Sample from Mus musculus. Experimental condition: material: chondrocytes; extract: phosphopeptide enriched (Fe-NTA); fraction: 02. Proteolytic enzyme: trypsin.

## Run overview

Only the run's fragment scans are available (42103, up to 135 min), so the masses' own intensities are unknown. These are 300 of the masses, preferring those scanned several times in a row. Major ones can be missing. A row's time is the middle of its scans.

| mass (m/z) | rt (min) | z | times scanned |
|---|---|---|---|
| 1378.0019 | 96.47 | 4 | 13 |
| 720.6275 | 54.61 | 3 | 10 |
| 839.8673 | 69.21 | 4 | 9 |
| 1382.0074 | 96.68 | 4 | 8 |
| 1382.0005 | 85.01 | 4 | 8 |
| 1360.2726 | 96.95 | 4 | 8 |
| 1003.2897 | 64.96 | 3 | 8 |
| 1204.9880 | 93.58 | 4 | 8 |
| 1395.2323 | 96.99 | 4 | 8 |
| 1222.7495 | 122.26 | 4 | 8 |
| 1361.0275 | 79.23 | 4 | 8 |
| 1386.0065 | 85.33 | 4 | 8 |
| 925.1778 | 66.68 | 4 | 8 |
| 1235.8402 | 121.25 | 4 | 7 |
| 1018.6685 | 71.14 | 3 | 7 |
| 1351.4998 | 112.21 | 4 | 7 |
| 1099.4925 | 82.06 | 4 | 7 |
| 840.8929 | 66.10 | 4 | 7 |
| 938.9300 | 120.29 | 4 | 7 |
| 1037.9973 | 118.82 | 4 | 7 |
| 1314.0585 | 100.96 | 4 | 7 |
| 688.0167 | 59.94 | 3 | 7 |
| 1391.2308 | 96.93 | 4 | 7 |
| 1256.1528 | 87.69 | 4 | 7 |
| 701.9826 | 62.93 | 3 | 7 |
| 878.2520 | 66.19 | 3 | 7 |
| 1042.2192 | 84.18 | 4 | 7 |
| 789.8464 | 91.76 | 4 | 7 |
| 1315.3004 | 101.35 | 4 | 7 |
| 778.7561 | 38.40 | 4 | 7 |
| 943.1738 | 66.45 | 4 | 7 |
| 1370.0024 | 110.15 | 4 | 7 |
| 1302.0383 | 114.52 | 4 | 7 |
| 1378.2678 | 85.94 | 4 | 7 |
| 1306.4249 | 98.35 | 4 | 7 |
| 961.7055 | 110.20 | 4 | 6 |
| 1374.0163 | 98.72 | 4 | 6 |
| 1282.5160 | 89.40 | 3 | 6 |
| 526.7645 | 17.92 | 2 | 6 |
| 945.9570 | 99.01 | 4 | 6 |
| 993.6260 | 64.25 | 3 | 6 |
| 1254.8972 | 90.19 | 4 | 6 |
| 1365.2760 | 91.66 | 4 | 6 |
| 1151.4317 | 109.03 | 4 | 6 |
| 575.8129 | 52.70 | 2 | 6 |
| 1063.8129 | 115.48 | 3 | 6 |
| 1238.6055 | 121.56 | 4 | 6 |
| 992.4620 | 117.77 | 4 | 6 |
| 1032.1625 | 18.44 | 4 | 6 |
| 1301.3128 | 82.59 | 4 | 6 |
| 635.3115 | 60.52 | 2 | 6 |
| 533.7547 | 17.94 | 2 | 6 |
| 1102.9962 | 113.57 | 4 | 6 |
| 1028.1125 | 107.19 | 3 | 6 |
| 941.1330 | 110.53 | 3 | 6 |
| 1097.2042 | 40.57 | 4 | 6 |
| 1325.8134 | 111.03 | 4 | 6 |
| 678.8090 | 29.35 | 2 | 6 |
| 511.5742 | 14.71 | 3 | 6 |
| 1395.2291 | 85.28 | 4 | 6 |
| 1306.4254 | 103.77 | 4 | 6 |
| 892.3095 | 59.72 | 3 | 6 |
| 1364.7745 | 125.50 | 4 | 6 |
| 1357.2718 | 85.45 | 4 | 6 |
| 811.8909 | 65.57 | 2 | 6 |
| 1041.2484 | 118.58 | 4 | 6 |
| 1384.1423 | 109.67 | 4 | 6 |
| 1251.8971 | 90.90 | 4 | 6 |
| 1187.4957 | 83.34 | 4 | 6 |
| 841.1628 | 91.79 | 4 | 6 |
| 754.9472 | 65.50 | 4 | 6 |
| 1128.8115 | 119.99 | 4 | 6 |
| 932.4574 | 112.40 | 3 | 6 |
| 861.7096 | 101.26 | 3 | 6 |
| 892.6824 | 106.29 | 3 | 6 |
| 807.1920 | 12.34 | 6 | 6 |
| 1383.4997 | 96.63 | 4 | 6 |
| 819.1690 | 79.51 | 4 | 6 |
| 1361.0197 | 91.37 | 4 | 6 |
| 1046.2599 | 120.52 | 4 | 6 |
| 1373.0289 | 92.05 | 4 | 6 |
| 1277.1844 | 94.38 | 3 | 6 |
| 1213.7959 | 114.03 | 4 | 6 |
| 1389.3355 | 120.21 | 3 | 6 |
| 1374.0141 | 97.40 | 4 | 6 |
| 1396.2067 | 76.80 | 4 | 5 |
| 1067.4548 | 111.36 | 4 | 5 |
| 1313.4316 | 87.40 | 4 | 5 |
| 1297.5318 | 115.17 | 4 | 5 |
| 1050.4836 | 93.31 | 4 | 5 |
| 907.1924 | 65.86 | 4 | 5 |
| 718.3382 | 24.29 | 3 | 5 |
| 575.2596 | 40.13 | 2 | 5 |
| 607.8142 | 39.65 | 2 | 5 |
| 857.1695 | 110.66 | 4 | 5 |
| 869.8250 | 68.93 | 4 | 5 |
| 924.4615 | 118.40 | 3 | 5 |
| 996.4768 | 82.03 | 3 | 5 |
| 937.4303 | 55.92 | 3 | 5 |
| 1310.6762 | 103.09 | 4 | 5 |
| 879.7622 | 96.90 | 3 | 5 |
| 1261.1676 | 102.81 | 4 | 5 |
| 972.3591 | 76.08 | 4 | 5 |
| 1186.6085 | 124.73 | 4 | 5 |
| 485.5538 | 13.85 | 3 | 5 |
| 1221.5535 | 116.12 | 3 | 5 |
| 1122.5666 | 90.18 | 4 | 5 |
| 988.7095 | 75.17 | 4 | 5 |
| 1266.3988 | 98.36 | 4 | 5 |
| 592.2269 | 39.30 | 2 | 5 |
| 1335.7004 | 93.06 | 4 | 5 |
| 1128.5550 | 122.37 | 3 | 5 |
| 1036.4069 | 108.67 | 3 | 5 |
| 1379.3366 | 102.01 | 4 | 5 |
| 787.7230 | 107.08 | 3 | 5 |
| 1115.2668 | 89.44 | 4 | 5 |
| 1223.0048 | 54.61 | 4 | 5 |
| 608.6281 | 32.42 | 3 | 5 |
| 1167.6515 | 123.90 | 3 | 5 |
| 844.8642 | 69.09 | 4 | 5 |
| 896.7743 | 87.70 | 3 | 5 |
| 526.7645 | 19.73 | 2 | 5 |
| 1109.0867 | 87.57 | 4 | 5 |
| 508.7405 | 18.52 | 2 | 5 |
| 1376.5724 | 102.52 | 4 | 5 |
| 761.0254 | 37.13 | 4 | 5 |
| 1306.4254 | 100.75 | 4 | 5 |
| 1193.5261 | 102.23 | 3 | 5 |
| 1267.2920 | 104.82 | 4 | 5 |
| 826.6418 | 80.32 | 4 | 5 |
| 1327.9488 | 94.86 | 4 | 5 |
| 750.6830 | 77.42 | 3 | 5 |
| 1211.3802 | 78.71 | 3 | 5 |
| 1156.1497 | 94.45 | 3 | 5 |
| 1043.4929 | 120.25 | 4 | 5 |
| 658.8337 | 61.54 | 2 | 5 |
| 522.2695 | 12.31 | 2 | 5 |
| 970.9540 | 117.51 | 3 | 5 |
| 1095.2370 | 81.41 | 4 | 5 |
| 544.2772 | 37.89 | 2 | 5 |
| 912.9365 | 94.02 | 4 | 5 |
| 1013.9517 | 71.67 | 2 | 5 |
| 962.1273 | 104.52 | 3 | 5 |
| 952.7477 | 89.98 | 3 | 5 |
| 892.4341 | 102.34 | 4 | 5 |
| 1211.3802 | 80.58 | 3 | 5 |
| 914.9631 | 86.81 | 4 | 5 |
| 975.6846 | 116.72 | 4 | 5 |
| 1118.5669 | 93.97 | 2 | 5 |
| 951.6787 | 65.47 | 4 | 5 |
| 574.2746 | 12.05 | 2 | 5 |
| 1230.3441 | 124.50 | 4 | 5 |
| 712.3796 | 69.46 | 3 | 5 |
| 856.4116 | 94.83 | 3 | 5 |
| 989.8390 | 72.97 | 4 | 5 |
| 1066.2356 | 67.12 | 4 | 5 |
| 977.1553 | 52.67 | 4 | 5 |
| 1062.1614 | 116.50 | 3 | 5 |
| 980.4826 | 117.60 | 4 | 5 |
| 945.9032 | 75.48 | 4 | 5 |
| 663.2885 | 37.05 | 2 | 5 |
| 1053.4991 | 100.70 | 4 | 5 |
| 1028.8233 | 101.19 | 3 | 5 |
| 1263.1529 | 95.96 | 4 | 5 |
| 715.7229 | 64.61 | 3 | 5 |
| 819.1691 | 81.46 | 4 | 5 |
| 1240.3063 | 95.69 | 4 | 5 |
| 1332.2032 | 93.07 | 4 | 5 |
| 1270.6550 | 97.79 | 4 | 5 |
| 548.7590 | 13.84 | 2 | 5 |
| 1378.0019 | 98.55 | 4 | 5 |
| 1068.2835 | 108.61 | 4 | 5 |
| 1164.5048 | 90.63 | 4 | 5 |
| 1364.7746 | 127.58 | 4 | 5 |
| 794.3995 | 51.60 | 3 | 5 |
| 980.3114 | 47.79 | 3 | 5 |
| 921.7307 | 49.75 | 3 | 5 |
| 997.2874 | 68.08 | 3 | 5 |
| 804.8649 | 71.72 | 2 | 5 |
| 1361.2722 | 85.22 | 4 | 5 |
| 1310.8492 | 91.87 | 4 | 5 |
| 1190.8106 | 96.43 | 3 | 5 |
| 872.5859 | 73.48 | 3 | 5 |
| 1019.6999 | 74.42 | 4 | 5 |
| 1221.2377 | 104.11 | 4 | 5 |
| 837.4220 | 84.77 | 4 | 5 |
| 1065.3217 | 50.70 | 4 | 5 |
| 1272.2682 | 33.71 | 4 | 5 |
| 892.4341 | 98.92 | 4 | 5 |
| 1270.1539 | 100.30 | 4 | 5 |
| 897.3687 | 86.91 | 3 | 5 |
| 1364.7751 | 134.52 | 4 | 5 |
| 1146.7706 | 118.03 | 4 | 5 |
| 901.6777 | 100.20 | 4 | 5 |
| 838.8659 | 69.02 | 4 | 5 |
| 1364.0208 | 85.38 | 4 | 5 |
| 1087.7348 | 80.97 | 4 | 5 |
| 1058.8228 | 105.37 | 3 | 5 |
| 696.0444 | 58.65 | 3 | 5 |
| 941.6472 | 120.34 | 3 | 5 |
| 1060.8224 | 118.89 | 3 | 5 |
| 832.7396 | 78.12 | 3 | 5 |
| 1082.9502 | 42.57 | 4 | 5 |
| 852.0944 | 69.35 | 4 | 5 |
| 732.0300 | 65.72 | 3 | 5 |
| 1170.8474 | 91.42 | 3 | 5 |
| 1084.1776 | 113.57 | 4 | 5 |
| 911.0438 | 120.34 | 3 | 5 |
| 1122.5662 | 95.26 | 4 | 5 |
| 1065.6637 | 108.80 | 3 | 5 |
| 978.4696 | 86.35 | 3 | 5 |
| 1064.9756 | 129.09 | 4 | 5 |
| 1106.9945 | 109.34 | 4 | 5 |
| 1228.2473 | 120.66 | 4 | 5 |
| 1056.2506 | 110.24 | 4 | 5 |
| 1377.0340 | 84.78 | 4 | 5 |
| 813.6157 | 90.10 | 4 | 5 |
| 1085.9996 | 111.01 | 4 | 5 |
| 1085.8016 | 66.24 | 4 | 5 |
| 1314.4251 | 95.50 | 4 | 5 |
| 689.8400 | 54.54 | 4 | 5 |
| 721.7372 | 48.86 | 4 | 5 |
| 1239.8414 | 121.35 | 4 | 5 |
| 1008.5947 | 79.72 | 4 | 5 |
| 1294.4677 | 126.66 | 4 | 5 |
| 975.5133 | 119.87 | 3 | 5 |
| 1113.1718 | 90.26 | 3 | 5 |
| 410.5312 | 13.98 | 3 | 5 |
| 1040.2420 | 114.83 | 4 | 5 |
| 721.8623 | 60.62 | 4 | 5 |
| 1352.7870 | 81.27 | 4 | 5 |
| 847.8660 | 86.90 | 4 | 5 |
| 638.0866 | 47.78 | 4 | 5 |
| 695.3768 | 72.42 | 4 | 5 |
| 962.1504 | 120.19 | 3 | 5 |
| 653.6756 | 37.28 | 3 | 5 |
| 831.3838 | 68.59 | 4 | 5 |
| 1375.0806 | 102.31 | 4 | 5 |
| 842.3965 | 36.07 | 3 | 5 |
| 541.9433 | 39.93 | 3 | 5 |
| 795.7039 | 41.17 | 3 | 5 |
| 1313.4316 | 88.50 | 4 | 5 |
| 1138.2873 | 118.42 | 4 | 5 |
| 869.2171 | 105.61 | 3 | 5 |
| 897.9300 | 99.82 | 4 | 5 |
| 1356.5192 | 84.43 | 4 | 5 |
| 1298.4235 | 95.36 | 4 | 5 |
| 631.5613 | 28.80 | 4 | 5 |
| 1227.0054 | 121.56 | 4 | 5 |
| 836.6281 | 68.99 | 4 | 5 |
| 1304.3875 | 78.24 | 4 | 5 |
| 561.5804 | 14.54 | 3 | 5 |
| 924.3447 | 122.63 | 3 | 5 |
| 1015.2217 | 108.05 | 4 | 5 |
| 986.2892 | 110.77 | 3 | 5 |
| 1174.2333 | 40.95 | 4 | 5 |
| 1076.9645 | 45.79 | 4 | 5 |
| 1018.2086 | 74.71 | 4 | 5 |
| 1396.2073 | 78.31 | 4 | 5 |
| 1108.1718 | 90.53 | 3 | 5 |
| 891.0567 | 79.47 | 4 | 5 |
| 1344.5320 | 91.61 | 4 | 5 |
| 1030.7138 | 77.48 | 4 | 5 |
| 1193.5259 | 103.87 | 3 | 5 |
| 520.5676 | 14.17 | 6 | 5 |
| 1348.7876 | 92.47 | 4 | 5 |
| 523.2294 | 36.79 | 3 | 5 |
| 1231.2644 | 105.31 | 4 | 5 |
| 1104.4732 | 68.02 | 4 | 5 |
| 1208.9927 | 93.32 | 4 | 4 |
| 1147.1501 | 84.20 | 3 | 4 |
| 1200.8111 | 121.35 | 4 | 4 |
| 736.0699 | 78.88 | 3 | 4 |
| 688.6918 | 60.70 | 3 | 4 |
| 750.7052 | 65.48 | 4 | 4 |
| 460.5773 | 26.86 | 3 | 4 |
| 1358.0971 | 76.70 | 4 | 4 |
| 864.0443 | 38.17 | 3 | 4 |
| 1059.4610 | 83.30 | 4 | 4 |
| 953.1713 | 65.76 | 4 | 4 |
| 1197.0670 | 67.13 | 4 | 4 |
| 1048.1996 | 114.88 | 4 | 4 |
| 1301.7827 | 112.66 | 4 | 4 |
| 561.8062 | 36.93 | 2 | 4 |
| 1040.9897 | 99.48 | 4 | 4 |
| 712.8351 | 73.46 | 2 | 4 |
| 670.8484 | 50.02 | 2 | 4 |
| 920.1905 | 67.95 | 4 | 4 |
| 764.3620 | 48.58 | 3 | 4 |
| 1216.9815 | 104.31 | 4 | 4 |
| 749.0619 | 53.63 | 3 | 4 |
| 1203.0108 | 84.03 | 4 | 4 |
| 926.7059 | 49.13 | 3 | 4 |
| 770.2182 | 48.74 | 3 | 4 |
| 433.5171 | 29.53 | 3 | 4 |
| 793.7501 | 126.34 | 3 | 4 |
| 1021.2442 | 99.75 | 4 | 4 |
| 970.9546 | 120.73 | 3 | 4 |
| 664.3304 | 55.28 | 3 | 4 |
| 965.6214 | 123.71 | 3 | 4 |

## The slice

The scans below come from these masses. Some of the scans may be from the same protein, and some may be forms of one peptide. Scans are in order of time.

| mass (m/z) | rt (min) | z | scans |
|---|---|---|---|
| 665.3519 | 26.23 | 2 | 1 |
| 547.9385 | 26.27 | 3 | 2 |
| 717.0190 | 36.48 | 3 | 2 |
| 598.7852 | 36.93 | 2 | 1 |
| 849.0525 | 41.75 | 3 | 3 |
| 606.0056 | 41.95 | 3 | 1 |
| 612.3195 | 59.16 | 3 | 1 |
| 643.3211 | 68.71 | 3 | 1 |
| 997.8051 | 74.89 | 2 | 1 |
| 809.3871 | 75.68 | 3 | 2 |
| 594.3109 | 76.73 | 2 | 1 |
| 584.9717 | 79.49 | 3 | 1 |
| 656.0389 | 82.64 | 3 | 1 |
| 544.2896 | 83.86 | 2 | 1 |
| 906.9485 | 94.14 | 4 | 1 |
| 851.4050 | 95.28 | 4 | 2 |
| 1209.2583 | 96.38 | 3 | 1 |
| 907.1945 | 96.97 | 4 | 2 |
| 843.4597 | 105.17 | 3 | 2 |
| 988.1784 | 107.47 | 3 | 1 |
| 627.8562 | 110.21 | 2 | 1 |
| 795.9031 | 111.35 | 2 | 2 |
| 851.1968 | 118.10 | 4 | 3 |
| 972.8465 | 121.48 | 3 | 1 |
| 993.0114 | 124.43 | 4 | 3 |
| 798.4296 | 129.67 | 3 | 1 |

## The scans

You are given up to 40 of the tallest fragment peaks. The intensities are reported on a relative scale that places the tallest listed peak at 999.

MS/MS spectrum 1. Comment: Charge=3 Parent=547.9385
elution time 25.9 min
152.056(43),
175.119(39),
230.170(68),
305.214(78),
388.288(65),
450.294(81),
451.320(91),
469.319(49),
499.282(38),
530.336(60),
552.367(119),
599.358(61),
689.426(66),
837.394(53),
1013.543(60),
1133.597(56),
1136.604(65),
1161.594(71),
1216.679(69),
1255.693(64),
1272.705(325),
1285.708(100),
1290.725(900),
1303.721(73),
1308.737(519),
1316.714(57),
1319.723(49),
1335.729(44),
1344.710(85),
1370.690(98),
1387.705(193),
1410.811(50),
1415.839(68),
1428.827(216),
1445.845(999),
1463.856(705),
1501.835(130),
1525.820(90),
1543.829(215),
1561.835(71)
Candidate: [TMTpro]-S[Phospho]RSAS[Phospho]HTK[TMTpro]
Probability correct: 35%
Competing matches: [TMTpro]-S[Phospho]RS[Phospho]ASHTK[TMTpro] - 30%; [TMTpro]-SRS[Phospho]AS[Phospho]HTK[TMTpro] - 20%
The fragments leave the site open.
What each peak is, taking the likeliest candidate: 451.320 = y1, 552.367 = y2, 689.426 = y3, 530.336 = b2-H3PO4, 305.214 = whole tag

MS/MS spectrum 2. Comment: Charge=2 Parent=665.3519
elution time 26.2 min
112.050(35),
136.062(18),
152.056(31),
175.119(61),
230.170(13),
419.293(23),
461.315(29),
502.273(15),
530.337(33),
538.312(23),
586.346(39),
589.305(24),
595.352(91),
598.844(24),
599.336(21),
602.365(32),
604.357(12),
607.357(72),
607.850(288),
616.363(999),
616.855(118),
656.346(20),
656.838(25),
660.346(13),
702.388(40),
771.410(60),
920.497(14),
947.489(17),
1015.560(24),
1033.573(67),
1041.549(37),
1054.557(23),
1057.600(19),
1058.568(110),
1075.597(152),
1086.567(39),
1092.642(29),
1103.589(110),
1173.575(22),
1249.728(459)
Candidate: [TMTpro]-RS[Phospho]ISAQQR
Probability correct: 99%
What each peak is: 175.119 = y1, 502.273 = y4, 589.305 = y5, 702.388 = y6, 461.315 = b1, 771.410 = y7-H3PO4, 530.337 = b2-H3PO4, 1057.600 = b7-H3PO4, 616.363 = precursor-H3PO4 2+, 656.346 = precursor-H2O 2+, 656.838 = precursor-NH3 2+

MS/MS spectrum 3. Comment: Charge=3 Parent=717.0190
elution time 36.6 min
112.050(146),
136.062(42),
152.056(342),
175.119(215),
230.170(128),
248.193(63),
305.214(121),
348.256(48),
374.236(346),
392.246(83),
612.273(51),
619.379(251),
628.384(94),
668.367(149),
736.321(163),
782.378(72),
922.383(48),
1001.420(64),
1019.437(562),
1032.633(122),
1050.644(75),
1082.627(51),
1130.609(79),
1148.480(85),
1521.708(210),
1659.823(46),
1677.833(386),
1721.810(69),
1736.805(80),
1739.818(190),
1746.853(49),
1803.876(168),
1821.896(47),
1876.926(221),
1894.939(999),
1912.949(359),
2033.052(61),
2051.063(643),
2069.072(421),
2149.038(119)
Candidate: [TMTpro]-S[Phospho]PK[TMTpro]EPGEGGGTSSDR
Probability correct: 90%
What each peak is: 175.119 = y1, 736.321 = y8, 922.383 = y10, 1019.437 = y11, 1148.480 = y12, 1677.833 = y14, 1130.609 = b4, 1001.420 = y11-H2O, 782.378 = y13-NH3 2+, 1659.823 = y14-H2O, 1032.633 = b4-H3PO4, 2149.038 = precursor, 305.214 = whole tag

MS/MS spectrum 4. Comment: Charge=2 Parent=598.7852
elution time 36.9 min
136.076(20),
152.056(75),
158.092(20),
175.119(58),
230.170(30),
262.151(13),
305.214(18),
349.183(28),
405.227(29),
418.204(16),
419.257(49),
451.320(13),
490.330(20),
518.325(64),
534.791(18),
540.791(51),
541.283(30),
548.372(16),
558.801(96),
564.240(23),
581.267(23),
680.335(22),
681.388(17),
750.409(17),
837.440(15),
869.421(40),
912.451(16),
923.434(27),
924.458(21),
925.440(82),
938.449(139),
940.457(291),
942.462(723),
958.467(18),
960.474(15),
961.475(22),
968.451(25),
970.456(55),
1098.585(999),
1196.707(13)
Candidate: [TMTpro]-NVYS[Phospho]SSR
Probability correct: 85%
What each peak is: 175.119 = y1, 262.151 = y2, 349.183 = y3, 419.257 = b1, 518.325 = b2, 681.388 = b3, 158.092 = y1-NH3, 418.204 = y4-H3PO4, 581.267 = y5-H3PO4, 680.335 = y6-H3PO4, 750.409 = b4-H3PO4, 837.440 = b5-H3PO4, 490.330 = a2, 136.076 = imm(Y), 305.214 = whole tag

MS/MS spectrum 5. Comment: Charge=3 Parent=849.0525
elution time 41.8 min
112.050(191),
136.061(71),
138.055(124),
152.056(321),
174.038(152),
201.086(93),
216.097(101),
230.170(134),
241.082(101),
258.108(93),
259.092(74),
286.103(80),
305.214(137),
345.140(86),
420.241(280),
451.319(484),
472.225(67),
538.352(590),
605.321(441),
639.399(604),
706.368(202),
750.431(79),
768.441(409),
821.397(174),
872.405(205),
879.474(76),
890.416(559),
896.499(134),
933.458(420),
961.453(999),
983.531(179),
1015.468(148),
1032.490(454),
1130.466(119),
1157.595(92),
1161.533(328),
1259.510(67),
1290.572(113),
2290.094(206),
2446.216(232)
Candidate: [TMTpro]-DGQTDS[Phospho]AAEESSSQETSK[TMTpro]
Probability correct: 99%
What each peak is: 451.319 = y1, 538.352 = y2, 639.399 = y3, 768.441 = y4, 896.499 = y5, 983.531 = y6, 1157.595 = y8, 420.241 = b1, 605.321 = b3, 706.368 = b4, 821.397 = b5, 1130.466 = b8, 1259.510 = b9, 750.431 = y4-H2O, 879.474 = y5-NH3, 890.416 = b6-H3PO4, 961.453 = b7-H3PO4, 1032.490 = b8-H3PO4, 1161.533 = b9-H3PO4, 1290.572 = b10-H3PO4, 201.086 = int AE, 216.097 = int SQ, 241.082 = int EE-H2O, 258.108 = int QE, 259.092 = int EE, 345.140 = int QTD, 305.214 = whole tag

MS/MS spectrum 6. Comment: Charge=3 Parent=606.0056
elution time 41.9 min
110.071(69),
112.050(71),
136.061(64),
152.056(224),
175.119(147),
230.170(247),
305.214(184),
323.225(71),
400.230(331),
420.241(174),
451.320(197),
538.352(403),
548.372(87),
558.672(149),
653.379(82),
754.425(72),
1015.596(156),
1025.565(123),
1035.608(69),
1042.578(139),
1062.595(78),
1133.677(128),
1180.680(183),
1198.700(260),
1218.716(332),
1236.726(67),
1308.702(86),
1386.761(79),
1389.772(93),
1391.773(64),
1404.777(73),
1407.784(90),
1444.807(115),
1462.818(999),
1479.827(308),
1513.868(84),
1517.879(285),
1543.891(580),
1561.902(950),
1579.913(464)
Candidate: [TMTpro]-GT[Phospho]SK[TMTpro]TDSK[TMTpro]
Probability correct: 50%
Competing matches: [TMTpro]-GTS[Phospho]K[TMTpro]TDSK[TMTpro] - 40%
The fragments leave the site open.
What each peak is, taking the likeliest candidate: 451.320 = y1, 538.352 = y2, 653.379 = y3, 754.425 = y4, 1180.680 = b6-H3PO4, 305.214 = whole tag

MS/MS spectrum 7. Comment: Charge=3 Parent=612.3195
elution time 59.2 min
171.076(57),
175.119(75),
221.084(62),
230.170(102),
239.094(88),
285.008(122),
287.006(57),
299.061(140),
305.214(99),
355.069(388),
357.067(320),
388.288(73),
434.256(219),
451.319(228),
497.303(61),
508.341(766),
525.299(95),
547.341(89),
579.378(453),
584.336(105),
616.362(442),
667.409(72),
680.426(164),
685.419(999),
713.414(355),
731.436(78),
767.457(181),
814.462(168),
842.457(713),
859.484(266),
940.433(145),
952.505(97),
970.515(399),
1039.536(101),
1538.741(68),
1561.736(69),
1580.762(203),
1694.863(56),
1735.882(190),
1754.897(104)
Candidate: [TMTpro]-ELS[Phospho]PEQSTAGK[TMTpro]
Probability correct: 99%
What each peak is: 451.319 = y1, 508.341 = y2, 579.378 = y3, 680.426 = y4, 767.457 = y5, 434.256 = b1, 547.341 = b2, 940.433 = b5, 616.362 = b3-H3PO4, 713.414 = b4-H3PO4, 842.457 = b5-H3PO4, 970.515 = b6-H3PO4, 305.214 = whole tag

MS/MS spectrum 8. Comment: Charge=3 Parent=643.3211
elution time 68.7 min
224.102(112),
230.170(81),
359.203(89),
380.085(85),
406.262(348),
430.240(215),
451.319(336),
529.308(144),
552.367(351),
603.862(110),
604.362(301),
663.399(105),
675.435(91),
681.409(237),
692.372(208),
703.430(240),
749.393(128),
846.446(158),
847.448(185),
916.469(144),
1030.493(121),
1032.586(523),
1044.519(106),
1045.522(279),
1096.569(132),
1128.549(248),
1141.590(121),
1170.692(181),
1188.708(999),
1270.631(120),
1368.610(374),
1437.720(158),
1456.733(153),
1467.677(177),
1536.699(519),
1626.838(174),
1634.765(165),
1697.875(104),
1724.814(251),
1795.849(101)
Candidate: [TMTpro]-TPTVPDS[Phospho]PGYVGPTR
Probability correct: 99%
What each peak is: 430.240 = y4, 529.308 = y5, 692.372 = y6, 749.393 = y7, 846.446 = y8, 406.262 = b1, 604.362 = b3, 703.430 = b4, 1030.493 = y10-H3PO4, 1634.765 = b13-H2O, 675.435 = a4, 380.085 = int PDS[Phospho]

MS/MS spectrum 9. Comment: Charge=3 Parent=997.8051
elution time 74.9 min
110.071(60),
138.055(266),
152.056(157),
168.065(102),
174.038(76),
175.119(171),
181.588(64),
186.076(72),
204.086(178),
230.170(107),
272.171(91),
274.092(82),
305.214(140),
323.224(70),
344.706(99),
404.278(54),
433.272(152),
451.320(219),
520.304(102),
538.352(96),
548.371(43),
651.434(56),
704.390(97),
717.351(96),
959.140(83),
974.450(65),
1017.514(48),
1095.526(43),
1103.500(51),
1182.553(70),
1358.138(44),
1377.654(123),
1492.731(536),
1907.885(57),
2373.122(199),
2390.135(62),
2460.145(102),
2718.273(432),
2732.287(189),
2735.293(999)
Candidate: [TMTpro]-QSPSPSEVSQS[Phospho]PGREVMSYAQAQR with an M+1 precursor
Probability correct: 80%
Competing matches: [TMTpro]-QSPSPSEVS[Phospho]QSPGREVMSYAQAQR with an M+1 precursor - 5%
The fragments leave the site open.
What each peak is, taking the likeliest candidate: 175.119 = y1, 1182.553 = y10, 1492.731 = y13, 433.272 = b1, 520.304 = b2, 704.390 = b4, 1017.514 = b7, 1377.654 = y12-H2O, 2373.122 = y22-H3PO4, 2460.145 = y23-H3PO4, 305.214 = whole tag

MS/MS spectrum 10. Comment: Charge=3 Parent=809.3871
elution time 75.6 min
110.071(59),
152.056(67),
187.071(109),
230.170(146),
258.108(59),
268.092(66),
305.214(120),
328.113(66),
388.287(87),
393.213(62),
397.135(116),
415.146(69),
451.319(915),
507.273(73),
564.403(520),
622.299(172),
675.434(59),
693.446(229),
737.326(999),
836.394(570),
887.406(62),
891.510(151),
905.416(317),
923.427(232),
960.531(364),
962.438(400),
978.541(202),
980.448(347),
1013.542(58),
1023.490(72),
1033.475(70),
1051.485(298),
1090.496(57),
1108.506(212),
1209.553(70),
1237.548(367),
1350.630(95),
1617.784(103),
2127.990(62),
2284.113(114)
Candidate: [TMTpro]-SDDDVSGAGELSS[Phospho]EELK[TMTpro]
Probability correct: 90%
Competing matches: [TMTpro]-SDDDVSGAGELS[Phospho]SEELK[TMTpro] - 5%
The fragments leave the site open.
What each peak is, taking the likeliest candidate: 451.319 = y1, 564.403 = y2, 693.446 = y3, 507.273 = b2, 622.299 = b3, 737.326 = b4, 836.394 = b5, 923.427 = b6, 980.448 = b7, 1051.485 = b8, 1108.506 = b9, 1237.548 = b10, 1350.630 = b11, 675.434 = y3-H2O, 891.510 = y5-H3PO4, 978.541 = y6-H3PO4, 905.416 = b6-H2O, 962.438 = b7-H2O, 1033.475 = b8-H2O, 1090.496 = b9-H2O, 1023.490 = a8, 1209.553 = a10, 187.071 = int GE, 258.108 = int AGE, 305.214 = whole tag

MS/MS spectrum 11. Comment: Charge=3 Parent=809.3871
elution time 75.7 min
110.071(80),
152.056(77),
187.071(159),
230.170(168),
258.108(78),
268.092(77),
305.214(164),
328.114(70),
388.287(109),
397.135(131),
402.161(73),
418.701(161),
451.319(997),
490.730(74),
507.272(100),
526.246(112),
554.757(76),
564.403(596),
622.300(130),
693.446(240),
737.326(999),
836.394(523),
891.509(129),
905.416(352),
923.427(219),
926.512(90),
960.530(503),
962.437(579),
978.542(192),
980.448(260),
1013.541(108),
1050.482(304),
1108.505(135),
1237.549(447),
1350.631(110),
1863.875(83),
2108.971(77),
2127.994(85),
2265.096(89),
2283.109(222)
The same precursor as scan 10 and at about the same time. The peaks in common include scan 10's b6, b7, b9, b10, b11, y1, y2 and y3.
Candidate: [TMTpro]-SDDDVSGAGELSS[Phospho]EELK[TMTpro]
Probability correct: 90%
Competing matches: [TMTpro]-SDDDVSGAGELS[Phospho]SEELK[TMTpro] - 5%
The fragments leave the site open.
What each peak is, taking the likeliest candidate: 451.319 = y1, 564.403 = y2, 693.446 = y3, 507.272 = b2, 622.300 = b3, 737.326 = b4, 836.394 = b5, 923.427 = b6, 980.448 = b7, 1108.505 = b9, 1237.549 = b10, 1350.631 = b11, 891.509 = y5-H3PO4, 978.542 = y6-H3PO4, 905.416 = b6-H2O, 962.437 = b7-H2O, 187.071 = int GE, 258.108 = int AGE, 305.214 = whole tag

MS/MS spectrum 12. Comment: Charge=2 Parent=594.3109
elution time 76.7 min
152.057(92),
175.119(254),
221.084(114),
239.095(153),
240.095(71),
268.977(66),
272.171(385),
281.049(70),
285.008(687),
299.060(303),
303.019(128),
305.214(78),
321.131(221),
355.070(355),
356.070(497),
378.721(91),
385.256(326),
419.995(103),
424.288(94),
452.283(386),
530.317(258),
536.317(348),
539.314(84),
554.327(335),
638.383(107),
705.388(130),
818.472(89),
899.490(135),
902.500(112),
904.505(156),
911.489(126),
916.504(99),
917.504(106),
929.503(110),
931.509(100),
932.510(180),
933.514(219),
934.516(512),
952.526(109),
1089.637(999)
Candidate: [TMTpro]-FSVPT[Phospho]PR
Probability correct: 99%
What each peak is: 175.119 = y1, 272.171 = y2, 452.283 = b1, 539.314 = b2, 638.383 = b3, 818.472 = b5-H3PO4, 424.288 = a1, 305.214 = whole tag

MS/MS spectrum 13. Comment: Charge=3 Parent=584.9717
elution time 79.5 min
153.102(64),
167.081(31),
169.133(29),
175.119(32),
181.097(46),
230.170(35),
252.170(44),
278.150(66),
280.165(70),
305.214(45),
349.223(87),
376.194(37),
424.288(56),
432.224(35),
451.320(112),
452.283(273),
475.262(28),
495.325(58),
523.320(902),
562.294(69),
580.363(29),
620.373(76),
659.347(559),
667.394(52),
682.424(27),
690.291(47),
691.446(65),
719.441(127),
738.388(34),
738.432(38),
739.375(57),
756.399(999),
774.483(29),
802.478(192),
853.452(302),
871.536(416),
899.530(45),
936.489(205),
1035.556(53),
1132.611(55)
Candidate: [TMTpro]-FAPVT[Phospho]PPPSVGGSR
Probability correct: 99%
What each peak is: 175.119 = y1, 376.194 = y4, 475.262 = y5, 562.294 = y6, 659.347 = y7, 756.399 = y8, 853.452 = y9, 452.283 = b1, 523.320 = b2, 620.373 = b3, 719.441 = b4, 738.388 = y8-H2O, 739.375 = y8-NH3, 936.489 = y10-H3PO4, 1035.556 = y11-H3PO4, 1132.611 = y12-H3PO4, 802.478 = b5-H3PO4, 899.530 = b6-H3PO4, 424.288 = a1, 495.325 = a2, 691.446 = a4, 305.214 = whole tag

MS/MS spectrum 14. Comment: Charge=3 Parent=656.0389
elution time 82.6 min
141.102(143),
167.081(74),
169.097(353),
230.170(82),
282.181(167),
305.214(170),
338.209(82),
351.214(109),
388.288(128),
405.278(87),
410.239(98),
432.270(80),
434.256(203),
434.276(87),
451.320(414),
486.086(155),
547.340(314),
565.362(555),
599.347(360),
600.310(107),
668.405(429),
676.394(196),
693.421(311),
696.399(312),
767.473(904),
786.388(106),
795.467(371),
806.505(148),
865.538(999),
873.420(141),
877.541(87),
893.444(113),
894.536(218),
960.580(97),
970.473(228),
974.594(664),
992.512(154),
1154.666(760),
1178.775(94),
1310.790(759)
Candidate: [TMTpro]-QPS[Phospho]PVVPALQNK[TMTpro]
Probability correct: 99%
What each peak is: 451.320 = y1, 565.362 = y2, 693.421 = y3, 806.505 = y4, 877.541 = y5, 974.594 = y6, 893.444 = b5, 992.512 = b6, 676.394 = y3-NH3, 599.347 = b3-H3PO4, 696.399 = b4-H3PO4, 795.467 = b5-H3PO4, 894.536 = b6-H3PO4, 405.278 = a1, 282.181 = int PAL, 410.239 = int PALQ, 305.214 = whole tag

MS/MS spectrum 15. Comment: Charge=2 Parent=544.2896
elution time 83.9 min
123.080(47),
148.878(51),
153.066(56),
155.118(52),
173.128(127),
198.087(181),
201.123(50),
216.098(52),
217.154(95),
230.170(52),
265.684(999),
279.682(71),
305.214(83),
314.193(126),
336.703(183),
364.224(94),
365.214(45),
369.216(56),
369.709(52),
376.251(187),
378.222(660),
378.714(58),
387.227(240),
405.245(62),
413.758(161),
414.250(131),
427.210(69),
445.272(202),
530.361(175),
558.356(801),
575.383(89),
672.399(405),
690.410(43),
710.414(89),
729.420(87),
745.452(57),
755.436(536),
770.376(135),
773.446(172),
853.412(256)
Candidate: [TMTpro]-AS[Phospho]LNTVV
Probability correct: 98%
What each peak is: 217.154 = y2, 376.251 = b1, 770.376 = b4, 445.272 = b2-H3PO4, 558.356 = b3-H3PO4, 672.399 = b4-H3PO4, 773.446 = b5-H3PO4, 853.412 = b5-H2O, 305.214 = whole tag

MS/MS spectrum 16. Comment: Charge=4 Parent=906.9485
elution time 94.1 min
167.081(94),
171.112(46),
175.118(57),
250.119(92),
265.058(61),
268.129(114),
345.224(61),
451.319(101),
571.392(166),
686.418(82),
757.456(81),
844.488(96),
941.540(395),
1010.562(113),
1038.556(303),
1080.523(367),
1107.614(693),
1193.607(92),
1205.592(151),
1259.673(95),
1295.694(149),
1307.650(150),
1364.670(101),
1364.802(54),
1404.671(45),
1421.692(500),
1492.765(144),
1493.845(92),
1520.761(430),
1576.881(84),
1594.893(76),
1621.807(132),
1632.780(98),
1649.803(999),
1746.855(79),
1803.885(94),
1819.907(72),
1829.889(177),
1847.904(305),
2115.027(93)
Candidate: [TMTpro]-RDTSSNDINGGVEPTPSTVSTPS[Phospho]PSADLLGLR
Probability correct: 99%
What each peak is: 175.118 = y1, 345.224 = y3, 571.392 = y5, 686.418 = y6, 757.456 = y7, 844.488 = y8, 941.540 = y9, 1205.592 = y11, 1080.523 = b7, 1193.607 = b8, 1307.650 = b9, 1364.670 = b10, 1421.692 = b11, 1520.761 = b12, 1649.803 = b13, 1746.855 = b14, 1847.904 = b15, 1010.562 = y10-H3PO4, 1107.614 = y11-H3PO4, 1295.694 = y13-H3PO4, 1404.671 = b11-NH3, 1632.780 = b13-NH3, 1829.889 = b15-H2O, 2115.027 = b18-H2O, 1492.765 = a12, 1621.807 = a13, 1819.907 = a15, 171.112 = int LG, 265.058 = int PS[Phospho]

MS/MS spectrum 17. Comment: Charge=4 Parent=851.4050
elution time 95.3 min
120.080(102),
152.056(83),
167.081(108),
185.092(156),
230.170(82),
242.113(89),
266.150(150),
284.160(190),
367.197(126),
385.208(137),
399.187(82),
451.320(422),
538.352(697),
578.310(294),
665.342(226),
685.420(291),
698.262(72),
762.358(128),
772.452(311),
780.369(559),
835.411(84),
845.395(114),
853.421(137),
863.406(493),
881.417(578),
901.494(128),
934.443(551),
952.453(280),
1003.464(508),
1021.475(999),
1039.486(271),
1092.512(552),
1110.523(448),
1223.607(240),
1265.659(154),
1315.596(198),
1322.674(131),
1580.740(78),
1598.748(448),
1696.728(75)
Candidate: [TMTpro]-DSASDTASAIVPSVTPSVDS[Phospho]DDESFSK[TMTpro]
Probability correct: 70%
Competing matches: [TMTpro]-DSASDTASAIVPSVTPS[Phospho]VDSDDESFSK[TMTpro] - 15%; [TMTpro]-DSASDTASAIVPSVT[Phospho]PSVDSDDESFSK[TMTpro] - 5%
The fragments leave the site open.
What each peak is, taking the likeliest candidate: 451.320 = y1, 538.352 = y2, 685.420 = y3, 772.452 = y4, 901.494 = y5, 1696.728 = y12, 578.310 = b3, 665.342 = b4, 780.369 = b5, 881.417 = b6, 952.453 = b7, 1039.486 = b8, 1110.523 = b9, 1223.607 = b10, 1322.674 = b11, 1315.596 = y9-H3PO4, 1598.748 = y12-H3PO4, 762.358 = b5-H2O, 863.406 = b6-H2O, 934.443 = b7-H2O, 1021.475 = b8-H2O, 1092.512 = b9-H2O, 853.421 = a6, 167.081 = int PS-H2O, 185.092 = int PS, 266.150 = int VPS-H2O, 284.160 = int VPS, 385.208 = int PSVT, 399.187 = int PSVD, 120.080 = imm(F)

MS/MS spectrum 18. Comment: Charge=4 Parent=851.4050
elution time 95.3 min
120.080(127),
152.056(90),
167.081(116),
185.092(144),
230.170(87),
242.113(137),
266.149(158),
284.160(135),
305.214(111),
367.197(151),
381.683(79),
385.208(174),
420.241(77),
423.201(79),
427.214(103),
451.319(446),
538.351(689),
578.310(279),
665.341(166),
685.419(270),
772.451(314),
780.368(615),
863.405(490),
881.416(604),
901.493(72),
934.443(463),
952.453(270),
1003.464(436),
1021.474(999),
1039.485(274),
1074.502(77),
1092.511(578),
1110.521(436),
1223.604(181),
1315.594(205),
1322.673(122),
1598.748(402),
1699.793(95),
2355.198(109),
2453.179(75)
Candidate: [TMTpro]-DSASDTASAIVPSVTPSVDS[Phospho]DDESFSK[TMTpro]
Probability correct: 70%
Competing matches: [TMTpro]-DSASDTASAIVPSVTPS[Phospho]VDSDDESFSK[TMTpro] - 20%; [TMTpro]-DSASDTASAIVPSVT[Phospho]PSVDSDDESFSK[TMTpro] - 10%
The fragments leave the site open.
What each peak is, taking the likeliest candidate: 451.319 = y1, 538.351 = y2, 685.419 = y3, 772.451 = y4, 901.493 = y5, 420.241 = b1, 578.310 = b3, 665.341 = b4, 780.368 = b5, 881.416 = b6, 952.453 = b7, 1039.485 = b8, 1110.521 = b9, 1223.604 = b10, 1322.673 = b11, 1315.594 = y9-H3PO4, 1598.748 = y12-H3PO4, 1699.793 = y13-H3PO4, 863.405 = b6-H2O, 934.443 = b7-H2O, 1021.474 = b8-H2O, 1092.511 = b9-H2O, 167.081 = int PS-H2O, 185.092 = int PS, 266.149 = int VPS-H2O, 284.160 = int VPS, 385.208 = int PSVT, 120.080 = imm(F), 305.214 = whole tag

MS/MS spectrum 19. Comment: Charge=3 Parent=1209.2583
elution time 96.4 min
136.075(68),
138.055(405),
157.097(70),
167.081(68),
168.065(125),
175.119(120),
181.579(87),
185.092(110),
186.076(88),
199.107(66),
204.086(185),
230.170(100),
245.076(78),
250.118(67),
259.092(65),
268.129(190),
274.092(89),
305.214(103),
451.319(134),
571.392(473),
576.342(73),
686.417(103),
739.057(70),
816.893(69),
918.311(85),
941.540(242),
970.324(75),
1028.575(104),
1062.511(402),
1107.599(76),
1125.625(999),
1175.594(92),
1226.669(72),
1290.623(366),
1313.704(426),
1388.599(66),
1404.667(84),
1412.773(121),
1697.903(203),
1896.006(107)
Against scan 16, this peptide measures about 0.99 Da heavier. The peaks in common include scan 16's y1, y5, y6 and y9.
Candidate: [TMTpro]-RDT[Phospho]SSNDIN[Deamidated]GGVEPTPSTVSTPSPSADLLGLR
Probability correct: 90%
What each peak is: 175.119 = y1, 571.392 = y5, 686.417 = y6, 941.540 = y9, 1028.575 = y10, 1125.625 = y11, 1226.669 = y12, 1313.704 = y13, 1412.773 = y14, 1697.903 = y17, 1896.006 = y19, 576.342 = b2, 1388.599 = b9, 1062.511 = b7-H3PO4, 1175.594 = b8-H3PO4, 1290.623 = b9-H3PO4, 1404.667 = b11-H3PO4, 816.893 = b13-H3PO4 2+, 157.097 = int GV, 167.081 = int PS-H2O, 185.092 = int PS, 199.107 = int PT, 305.214 = whole tag

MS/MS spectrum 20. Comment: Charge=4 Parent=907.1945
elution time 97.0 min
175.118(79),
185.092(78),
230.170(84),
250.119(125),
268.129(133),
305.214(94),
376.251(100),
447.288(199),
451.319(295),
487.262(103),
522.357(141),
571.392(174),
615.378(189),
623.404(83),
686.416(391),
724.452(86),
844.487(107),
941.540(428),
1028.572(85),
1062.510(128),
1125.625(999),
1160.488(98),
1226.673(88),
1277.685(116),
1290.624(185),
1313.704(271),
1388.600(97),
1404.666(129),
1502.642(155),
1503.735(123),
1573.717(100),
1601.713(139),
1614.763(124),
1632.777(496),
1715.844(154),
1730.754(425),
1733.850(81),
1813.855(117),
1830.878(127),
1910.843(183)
The same neutral mass as scan 19, in a different charge state. A modification may sit on another residue here, which would move the fragments between the two sites. The peaks in common include that scan's y1, y5, y6, y9, y10, y11, y12 and y13.
Candidate: [TMTpro]-RDTSSNDIN[Deamidated]GGVEPTPST[Phospho]VSTPSPSADLLGLR
Probability correct: 50%
Competing matches: [TMTpro]-RDTSSNDINGGVEPT[Phospho]PSTVSTPSPSADLLGLR with an M+1 precursor - 10%; [TMTpro]-RDTSS[Phospho]NDINGGVEPTPSTVSTPSPSADLLGLR with an M+1 precursor - 5%; [TMTpro]-RDTS[Phospho]SNDINGGVEPTPSTVSTPSPSADLLGLR with an M+1 precursor - 5%
What each peak is, taking the likeliest candidate: 175.118 = y1, 571.392 = y5, 686.416 = y6, 844.487 = y8, 941.540 = y9, 1028.572 = y10, 1125.625 = y11, 1226.673 = y12, 1313.704 = y13, 1062.510 = b7-H2O, 1290.624 = b9-H2O, 1404.666 = b11-H2O, 1503.735 = b12-H2O, 1632.777 = b13-H2O, 1830.878 = b15-H2O, 185.092 = int PS, 305.214 = whole tag

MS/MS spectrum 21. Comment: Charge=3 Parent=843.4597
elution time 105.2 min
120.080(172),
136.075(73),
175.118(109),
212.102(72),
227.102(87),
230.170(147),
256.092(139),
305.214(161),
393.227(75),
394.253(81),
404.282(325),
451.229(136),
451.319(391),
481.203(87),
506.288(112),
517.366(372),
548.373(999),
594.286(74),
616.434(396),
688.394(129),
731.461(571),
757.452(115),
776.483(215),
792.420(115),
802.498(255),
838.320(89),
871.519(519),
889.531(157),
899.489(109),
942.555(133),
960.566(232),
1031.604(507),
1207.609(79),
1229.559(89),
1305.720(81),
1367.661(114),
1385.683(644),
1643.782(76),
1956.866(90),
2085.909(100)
Candidate: [TMTpro]-VLVDASAALPPDGNLY[Phospho]PK[TMTpro]
Probability correct: 99%
What each peak is: 451.319 = y1, 548.373 = y2, 404.282 = b1, 517.366 = b2, 616.434 = b3, 731.461 = b4, 802.498 = b5, 889.531 = b6, 960.566 = b7, 1031.604 = b8, 1367.661 = y9-NH3, 871.519 = b6-H2O, 942.555 = b7-H2O, 481.203 = int PPDGN, 594.286 = int PPDGNL, 136.075 = imm(Y), 305.214 = whole tag

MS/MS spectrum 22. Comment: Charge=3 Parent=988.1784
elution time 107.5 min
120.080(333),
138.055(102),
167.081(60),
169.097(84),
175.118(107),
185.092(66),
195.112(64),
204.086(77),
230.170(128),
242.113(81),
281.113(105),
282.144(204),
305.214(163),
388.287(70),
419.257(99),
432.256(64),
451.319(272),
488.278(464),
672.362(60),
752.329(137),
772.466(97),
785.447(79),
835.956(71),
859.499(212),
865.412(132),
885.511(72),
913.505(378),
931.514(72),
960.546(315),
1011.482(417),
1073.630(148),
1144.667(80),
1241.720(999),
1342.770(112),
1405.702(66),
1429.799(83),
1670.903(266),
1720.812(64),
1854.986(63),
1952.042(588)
Candidate: [TMTpro]-NS[Phospho]PSLQPPSPGSSTPALTSGGILGLSR
Probability correct: 99%
What each peak is: 175.118 = y1, 432.256 = y4, 772.466 = y8, 859.499 = y9, 960.546 = y10, 1073.630 = y11, 1144.667 = y12, 1241.720 = y13, 1342.770 = y14, 1429.799 = y15, 1670.903 = y18, 835.956 = y18 2+, 1854.986 = y20, 1952.042 = y21, 419.257 = b1, 1011.482 = b6, 488.278 = b2-H3PO4, 672.362 = b4-H3PO4, 752.329 = b4-H2O, 785.447 = b5-H3PO4, 865.412 = b5-H2O, 913.505 = b6-H3PO4, 167.081 = int PS-H2O, 169.097 = int PA, 185.092 = int PS, 195.112 = int PP, 242.113 = int SPG, 282.144 = int PPS, 305.214 = whole tag

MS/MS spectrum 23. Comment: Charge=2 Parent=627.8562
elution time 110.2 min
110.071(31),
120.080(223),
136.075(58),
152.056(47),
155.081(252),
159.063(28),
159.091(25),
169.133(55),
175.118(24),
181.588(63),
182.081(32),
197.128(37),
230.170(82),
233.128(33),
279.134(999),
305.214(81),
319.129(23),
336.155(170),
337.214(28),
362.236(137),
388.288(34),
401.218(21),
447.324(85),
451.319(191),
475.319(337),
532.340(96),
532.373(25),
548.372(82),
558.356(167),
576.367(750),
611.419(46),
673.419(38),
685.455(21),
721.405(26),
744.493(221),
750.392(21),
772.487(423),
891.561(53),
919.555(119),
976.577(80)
Candidate: [TMTpro]-GLTPVFGPY
Probability correct: 99%
What each peak is: 182.081 = y1, 279.134 = y2, 336.155 = y3, 362.236 = b1, 475.319 = b2, 576.367 = b3, 673.419 = b4, 772.487 = b5, 919.555 = b6, 976.577 = b7, 558.356 = b3-H2O, 447.324 = a2, 548.372 = a3, 744.493 = a5, 891.561 = a6, 155.081 = int GP, 169.133 = int PV-CO, 197.128 = int PV, 401.218 = int PVFG, 120.080 = imm(F), 136.075 = imm(Y), 305.214 = whole tag

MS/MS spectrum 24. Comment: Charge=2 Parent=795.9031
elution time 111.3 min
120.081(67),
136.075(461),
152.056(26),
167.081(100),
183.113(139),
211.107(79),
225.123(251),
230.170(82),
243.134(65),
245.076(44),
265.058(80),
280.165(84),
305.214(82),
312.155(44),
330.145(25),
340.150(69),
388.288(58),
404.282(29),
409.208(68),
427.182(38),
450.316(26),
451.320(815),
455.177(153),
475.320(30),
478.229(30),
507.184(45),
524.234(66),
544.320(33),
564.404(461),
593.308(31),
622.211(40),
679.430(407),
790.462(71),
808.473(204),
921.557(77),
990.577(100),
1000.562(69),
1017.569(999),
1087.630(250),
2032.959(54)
Candidate: [Acetyl]-SLYPS[Phospho]LEDLK[TMTpro]
Probability correct: 99%
What each peak is: 451.320 = y1, 564.404 = y2, 679.430 = y3, 808.473 = y4, 921.557 = y5, 593.308 = y7 2+, 243.134 = b2, 790.462 = y4-H2O, 990.577 = y6-H3PO4, 1087.630 = y7-H3PO4, 544.320 = y7-H3PO4 2+, 225.123 = b2-H2O, 245.076 = int ED, 265.058 = int PS[Phospho], 507.184 = int PS[Phospho]LE, 622.211 = int PS[Phospho]LED, 136.075 = imm(Y), 305.214 = whole tag

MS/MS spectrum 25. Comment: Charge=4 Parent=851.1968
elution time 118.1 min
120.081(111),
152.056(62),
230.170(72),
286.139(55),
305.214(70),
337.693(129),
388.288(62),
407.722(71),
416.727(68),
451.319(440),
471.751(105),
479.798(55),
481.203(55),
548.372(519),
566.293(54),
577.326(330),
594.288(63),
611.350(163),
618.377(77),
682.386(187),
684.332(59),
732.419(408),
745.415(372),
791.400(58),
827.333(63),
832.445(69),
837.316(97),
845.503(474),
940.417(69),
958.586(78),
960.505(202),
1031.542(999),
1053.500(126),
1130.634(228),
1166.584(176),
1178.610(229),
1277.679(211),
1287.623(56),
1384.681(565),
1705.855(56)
Compared with scan 21, the neutral mass is about 873.40 Da heavier. The peaks in common include scan 21's y1 and y2. Moved by the same mass: that scan's b1 to 1277.679 (b10 here).
Candidate: [TMTpro]-SANPASQAFVLVDASAALPPDGNLY[Phospho]PK[TMTpro]
Probability correct: 90%
What each peak is: 451.319 = y1, 548.372 = y2, 791.400 = y3, 1287.623 = y8, 1384.681 = y9, 577.326 = b3, 745.415 = b5, 832.445 = b6, 960.505 = b7, 1031.542 = b8, 1178.610 = b9, 1277.679 = b10, 684.332 = y9-NH3 2+, 286.139 = int VDA, 481.203 = int PPDGN, 594.288 = int PPDGNL, 120.081 = imm(F), 305.214 = whole tag

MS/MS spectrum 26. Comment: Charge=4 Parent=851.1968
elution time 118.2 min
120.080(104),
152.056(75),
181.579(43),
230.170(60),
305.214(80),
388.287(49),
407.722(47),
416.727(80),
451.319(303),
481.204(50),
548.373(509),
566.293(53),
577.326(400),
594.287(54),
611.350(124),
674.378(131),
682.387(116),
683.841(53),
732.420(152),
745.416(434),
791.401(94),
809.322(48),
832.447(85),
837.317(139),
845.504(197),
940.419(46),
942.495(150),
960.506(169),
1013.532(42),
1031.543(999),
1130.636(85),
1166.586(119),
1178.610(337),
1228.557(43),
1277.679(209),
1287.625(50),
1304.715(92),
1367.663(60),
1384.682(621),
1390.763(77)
The same precursor as scan 25 and at about the same time. Recurring here: that scan's b8, b9, b10, y1, y2, y3, y8 and y9.
Candidate: [TMTpro]-SANPASQAFVLVDASAALPPDGNLY[Phospho]PK[TMTpro]
Probability correct: 99%
What each peak is: 451.319 = y1, 548.373 = y2, 791.401 = y3, 1287.625 = y8, 1384.682 = y9, 577.326 = b3, 674.378 = b4, 745.416 = b5, 832.447 = b6, 960.506 = b7, 1031.543 = b8, 1178.610 = b9, 1277.679 = b10, 1390.763 = b11, 1367.663 = y9-NH3, 683.841 = y9-H2O 2+, 942.495 = b7-H2O, 1013.532 = b8-H2O, 481.204 = int PPDGN, 594.287 = int PPDGNL, 120.080 = imm(F), 305.214 = whole tag

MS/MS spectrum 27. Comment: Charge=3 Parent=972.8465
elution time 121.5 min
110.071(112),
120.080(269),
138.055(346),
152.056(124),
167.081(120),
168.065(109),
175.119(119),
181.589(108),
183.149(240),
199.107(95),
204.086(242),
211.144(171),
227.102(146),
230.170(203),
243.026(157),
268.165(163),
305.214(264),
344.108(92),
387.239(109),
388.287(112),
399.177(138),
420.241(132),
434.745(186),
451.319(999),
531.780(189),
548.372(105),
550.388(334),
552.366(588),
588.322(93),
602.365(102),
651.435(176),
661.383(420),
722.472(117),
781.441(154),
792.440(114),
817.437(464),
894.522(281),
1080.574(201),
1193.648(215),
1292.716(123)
Candidate: [TMTpro]-DLQSS[Phospho]PPSLPLGFLGEGDAVTK[TMTpro]
Probability correct: 70%
Competing matches: [TMTpro]-DLQS[Phospho]SPPSLPLGFLGEGDAVTK[TMTpro] - 10%
The fragments leave the site open.
What each peak is, taking the likeliest candidate: 451.319 = y1, 552.366 = y2, 651.435 = y3, 722.472 = y4, 894.522 = y6, 1080.574 = y8, 420.241 = b1, 661.383 = b3, 817.437 = b5-H3PO4, 183.149 = int LP-CO, 211.144 = int LP, 268.165 = int PLG, 120.080 = imm(F), 305.214 = whole tag

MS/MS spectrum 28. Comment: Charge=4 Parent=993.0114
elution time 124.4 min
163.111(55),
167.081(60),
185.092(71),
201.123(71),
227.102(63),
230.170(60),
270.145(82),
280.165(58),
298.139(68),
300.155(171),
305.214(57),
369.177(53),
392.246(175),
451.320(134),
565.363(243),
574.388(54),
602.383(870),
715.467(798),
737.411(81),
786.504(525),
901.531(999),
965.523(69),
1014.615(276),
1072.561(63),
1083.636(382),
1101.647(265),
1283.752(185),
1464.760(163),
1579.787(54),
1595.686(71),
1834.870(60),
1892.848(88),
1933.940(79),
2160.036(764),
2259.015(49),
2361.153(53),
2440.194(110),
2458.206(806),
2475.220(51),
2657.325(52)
Candidate: [TMTpro]-SPIIADLSLSLPSIPEVAS[Phospho]DDERVDEVGDGGK[TMTpro]
Probability correct: 70%
Competing matches: [TMTpro]-SPIIADLSLS[Phospho]LPSIPEVASDDERVDEVGDGGK[TMTpro] - 20%
The fragments leave the site open.
What each peak is, taking the likeliest candidate: 451.320 = y1, 565.363 = y3, 737.411 = y5, 965.523 = y7, 1464.760 = y11, 1579.787 = y12, 392.246 = b1, 602.383 = b3, 715.467 = b4, 786.504 = b5, 901.531 = b6, 1014.615 = b7, 1101.647 = b8, 1834.870 = y15-H3PO4, 1933.940 = y16-H3PO4, 2160.036 = y18-H3PO4, 2657.325 = y23-H3PO4, 1083.636 = b8-H2O, 1283.752 = b10-H2O, 574.388 = a3, 167.081 = int PS-H2O, 185.092 = int PS, 201.123 = int LS, 227.102 = int PE, 300.155 = int IAD, 305.214 = whole tag

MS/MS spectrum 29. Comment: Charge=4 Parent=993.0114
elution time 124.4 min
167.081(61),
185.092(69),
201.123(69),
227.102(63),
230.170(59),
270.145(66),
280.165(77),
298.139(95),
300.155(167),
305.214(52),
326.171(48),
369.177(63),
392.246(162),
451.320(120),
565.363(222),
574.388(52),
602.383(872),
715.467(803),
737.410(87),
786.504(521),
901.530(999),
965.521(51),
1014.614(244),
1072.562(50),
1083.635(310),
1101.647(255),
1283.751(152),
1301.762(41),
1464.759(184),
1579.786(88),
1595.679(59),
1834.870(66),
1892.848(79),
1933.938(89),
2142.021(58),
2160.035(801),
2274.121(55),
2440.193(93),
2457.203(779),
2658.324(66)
Candidate: [TMTpro]-SPIIADLSLSLPSIPEVAS[Phospho]DDERVDEVGDGGK[TMTpro]
Probability correct: 95%
Competing matches: [TMTpro]-SPIIADLSLSLPS[Phospho]IPEVASDDERVDEVGDGGK[TMTpro] - 5%
The fragments leave the site open.
What each peak is, taking the likeliest candidate: 451.320 = y1, 565.363 = y3, 737.410 = y5, 965.521 = y7, 1464.759 = y11, 1579.786 = y12, 392.246 = b1, 602.383 = b3, 715.467 = b4, 786.504 = b5, 901.530 = b6, 1014.614 = b7, 1101.647 = b8, 1301.762 = b10, 1834.870 = y15-H3PO4, 1933.938 = y16-H3PO4, 2160.035 = y18-H3PO4, 2457.203 = y21-H3PO4, 1083.635 = b8-H2O, 1283.751 = b10-H2O, 574.388 = a3, 167.081 = int PS-H2O, 185.092 = int PS, 201.123 = int LS, 227.102 = int PE, 300.155 = int IAD, 326.171 = int PEV, 305.214 = whole tag

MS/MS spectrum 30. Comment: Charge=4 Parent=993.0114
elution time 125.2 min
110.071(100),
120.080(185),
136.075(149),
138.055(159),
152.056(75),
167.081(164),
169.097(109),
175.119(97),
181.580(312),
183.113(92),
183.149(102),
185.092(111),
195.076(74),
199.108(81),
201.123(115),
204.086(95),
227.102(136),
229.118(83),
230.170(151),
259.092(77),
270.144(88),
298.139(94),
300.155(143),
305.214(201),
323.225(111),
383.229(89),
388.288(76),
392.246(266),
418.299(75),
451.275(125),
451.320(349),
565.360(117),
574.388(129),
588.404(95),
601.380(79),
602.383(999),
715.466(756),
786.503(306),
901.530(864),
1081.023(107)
Candidate: [TMTpro]-SPIIADLS[Phospho]LSLPSIPEVASDDERVDEVGDGGK[TMTpro]
Probability correct: 30%
Competing matches: [TMTpro]-SPIIADLSLS[Phospho]LPSIPEVASDDERVDEVGDGGK[TMTpro] - 10%; [TMTpro]-SPIIADLSLSLPS[Phospho]IPEVASDDERVDEVGDGGK[TMTpro] - 10%; [TMTpro]-SPIIADLSLSLPSIPEVAS[Phospho]DDERVDEVGDGGK[TMTpro] - 10%
The fragments leave the site open.
What each peak is, taking the likeliest candidate: 451.320 = y1, 565.360 = y3, 392.246 = b1, 602.383 = b3, 715.466 = b4, 786.503 = b5, 901.530 = b6, 1081.023 = y18-NH3 2+, 574.388 = a3, 167.081 = int PS-H2O, 183.113 = int LS-H2O, 185.092 = int PS, 199.108 = int PE-CO, 201.123 = int LS, 227.102 = int PE, 229.118 = int DL, 300.155 = int IAD, 305.214 = whole tag

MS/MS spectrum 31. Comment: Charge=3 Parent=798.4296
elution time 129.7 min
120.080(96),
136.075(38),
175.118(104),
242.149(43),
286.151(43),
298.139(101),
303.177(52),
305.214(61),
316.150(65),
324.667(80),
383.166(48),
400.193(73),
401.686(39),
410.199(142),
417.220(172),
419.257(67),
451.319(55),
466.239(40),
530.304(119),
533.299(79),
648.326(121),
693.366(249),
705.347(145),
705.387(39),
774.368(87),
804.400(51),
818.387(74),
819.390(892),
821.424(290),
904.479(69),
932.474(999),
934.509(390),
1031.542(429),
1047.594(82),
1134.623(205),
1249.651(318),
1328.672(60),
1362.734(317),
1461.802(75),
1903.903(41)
Candidate: [TMTpro]-NNDGNLVIDSLLQYINQR
Probability correct: 99%
What each peak is: 175.118 = y1, 303.177 = y2, 417.220 = y3, 530.304 = y4, 693.366 = y5, 821.424 = y6, 934.509 = y7, 1047.594 = y8, 1134.623 = y9, 1249.651 = y10, 1362.734 = y11, 1461.802 = y12, 419.257 = b1, 533.299 = b2, 648.326 = b3, 705.347 = b4, 819.390 = b5, 932.474 = b6, 1031.542 = b7, 286.151 = y2-NH3, 400.193 = y3-NH3, 804.400 = y6-NH3, 1328.672 = b10-H2O, 904.479 = a6, 242.149 = int LQ, 298.139 = int IDS-H2O, 316.150 = int IDS, 136.075 = imm(Y), 305.214 = whole tag

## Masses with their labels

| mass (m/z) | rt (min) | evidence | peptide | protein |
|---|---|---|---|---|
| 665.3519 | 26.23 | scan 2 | [TMTpro]-RS[Phospho]ISAQQR | Arhgef40 |
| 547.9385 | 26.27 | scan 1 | [TMTpro]-S[Phospho]RSAS[Phospho]HTK[TMTpro] (site uncertain) | Srsf10 |
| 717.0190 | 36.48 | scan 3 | [TMTpro]-S[Phospho]PK[TMTpro]EPGEGGGTSSDR | Rab11fip1 |
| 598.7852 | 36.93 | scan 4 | [TMTpro]-NVYS[Phospho]SSR | Srsf10 |
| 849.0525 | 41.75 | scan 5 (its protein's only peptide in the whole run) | [TMTpro]-DGQTDS[Phospho]AAEESSSQETSK[TMTpro] | Brpf1 (rests on one peptide) |
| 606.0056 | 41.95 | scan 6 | [TMTpro]-GT[Phospho]SK[TMTpro]TDSK[TMTpro] (site uncertain) | Srsf10 |
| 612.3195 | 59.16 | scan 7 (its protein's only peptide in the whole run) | [TMTpro]-ELS[Phospho]PEQSTAGK[TMTpro] | Gnl3 (rests on one peptide) |
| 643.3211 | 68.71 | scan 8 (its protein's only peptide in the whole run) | [TMTpro]-TPTVPDS[Phospho]PGYVGPTR | Mtss2 (rests on one peptide) |
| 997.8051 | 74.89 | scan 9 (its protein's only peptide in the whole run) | [TMTpro]-QSPSPSEVSQS[Phospho]PGREVMSYAQAQR with an M+1 precursor (site uncertain) | Brpf1 (rests on one peptide) |
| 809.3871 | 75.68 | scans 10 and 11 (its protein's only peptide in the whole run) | [TMTpro]-SDDDVSGAGELSS[Phospho]EELK[TMTpro] (site uncertain) | Mcm7 (rests on one peptide) |
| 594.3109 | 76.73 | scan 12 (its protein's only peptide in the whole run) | [TMTpro]-FSVPT[Phospho]PR | Med13l (rests on one peptide) |
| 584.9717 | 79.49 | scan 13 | [TMTpro]-FAPVT[Phospho]PPPSVGGSR | Fbxl20 |
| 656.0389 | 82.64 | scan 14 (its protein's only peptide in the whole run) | [TMTpro]-QPS[Phospho]PVVPALQNK[TMTpro] | Cspp1 (rests on one peptide) |
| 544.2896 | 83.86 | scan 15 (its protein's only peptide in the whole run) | [TMTpro]-AS[Phospho]LNTVV | Dgcr2 (rests on one peptide) |
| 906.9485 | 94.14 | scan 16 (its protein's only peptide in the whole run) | [TMTpro]-RDTSSNDINGGVEPTPSTVSTPS[Phospho]PSADLLGLR | Ap2a1 (rests on one peptide) |
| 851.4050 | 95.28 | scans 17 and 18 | [TMTpro]-DSASDTASAIVPSVTPSVDS[Phospho]DDESFSK[TMTpro] (site uncertain) | Rab11fip1 |
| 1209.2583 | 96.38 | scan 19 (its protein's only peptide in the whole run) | [TMTpro]-RDT[Phospho]SSNDIN[Deamidated]GGVEPTPSTVSTPSPSADLLGLR | Ap2a1 (rests on one peptide) |
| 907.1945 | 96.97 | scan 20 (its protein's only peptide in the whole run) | [TMTpro]-RDTSSNDIN[Deamidated]GGVEPTPST[Phospho]VSTPSPSADLLGLR (uncertain) | Ap2a1, if the peptide is right (rests on one peptide) |
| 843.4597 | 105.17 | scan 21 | [TMTpro]-VLVDASAALPPDGNLY[Phospho]PK[TMTpro] | Sdcbp |
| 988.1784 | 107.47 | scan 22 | [TMTpro]-NS[Phospho]PSLQPPSPGSSTPALTSGGILGLSR | Arhgef40 |
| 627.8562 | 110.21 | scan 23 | [TMTpro]-GLTPVFGPY | Mest |
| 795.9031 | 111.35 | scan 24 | [Acetyl]-SLYPS[Phospho]LEDLK[TMTpro] | Sdcbp |
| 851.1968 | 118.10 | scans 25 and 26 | [TMTpro]-SANPASQAFVLVDASAALPPDGNLY[Phospho]PK[TMTpro] | Sdcbp |
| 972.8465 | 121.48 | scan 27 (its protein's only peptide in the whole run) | [TMTpro]-DLQSS[Phospho]PPSLPLGFLGEGDAVTK[TMTpro] (site uncertain) | Sox13 (rests on one peptide) |
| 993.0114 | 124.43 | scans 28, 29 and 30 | [TMTpro]-SPIIADLSLSLPSIPEVAS[Phospho]DDERVDEVGDGGK[TMTpro] (site uncertain) | Rab11fip1 |
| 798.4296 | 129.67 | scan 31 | [TMTpro]-NNDGNLVIDSLLQYINQR | Mest |

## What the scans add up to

- Scans 1, 4 and 6: 3 peptides of Serine/arginine-rich splicing factor 10 (Srsf10, Q9R0U0). These scans cover residues 103-109, 197-204 and 207-214 of its 262 residues.
- Scans 2 and 22: 2 peptides of Rho guanine nucleotide exchange factor 40 (Arhgef40, Q3UPH7). These scans cover residues 1079-1086 and 1477-1503 of its 1517 residues.
- Scans 3, 17, 18, 28 and 29: 3 peptides of Rab11 family-interacting protein 1 (Rab11fip1, E9Q8L9). These scans cover residues 185-211, 366-380 and 863-894 of its 1166 residues. Scan 30 may belong here too.
- Scans 5 and 9: 2 peptides of Peregrin (Brpf1, B2RRD7). These scans cover residues 74-97 and 853-870 of its 1212 residues.
- Scans 21, 24, 25 and 26: 3 peptides of Syntenin-1 (Sdcbp, O08992). These scans cover residues 2-11 and 23-49 of its 299 residues.
- Scans 23 and 31: 2 peptides of Mesoderm-specific transcript protein (Mest, Q07646). These scans cover residues 216-224 and 241-258 of its 335 residues.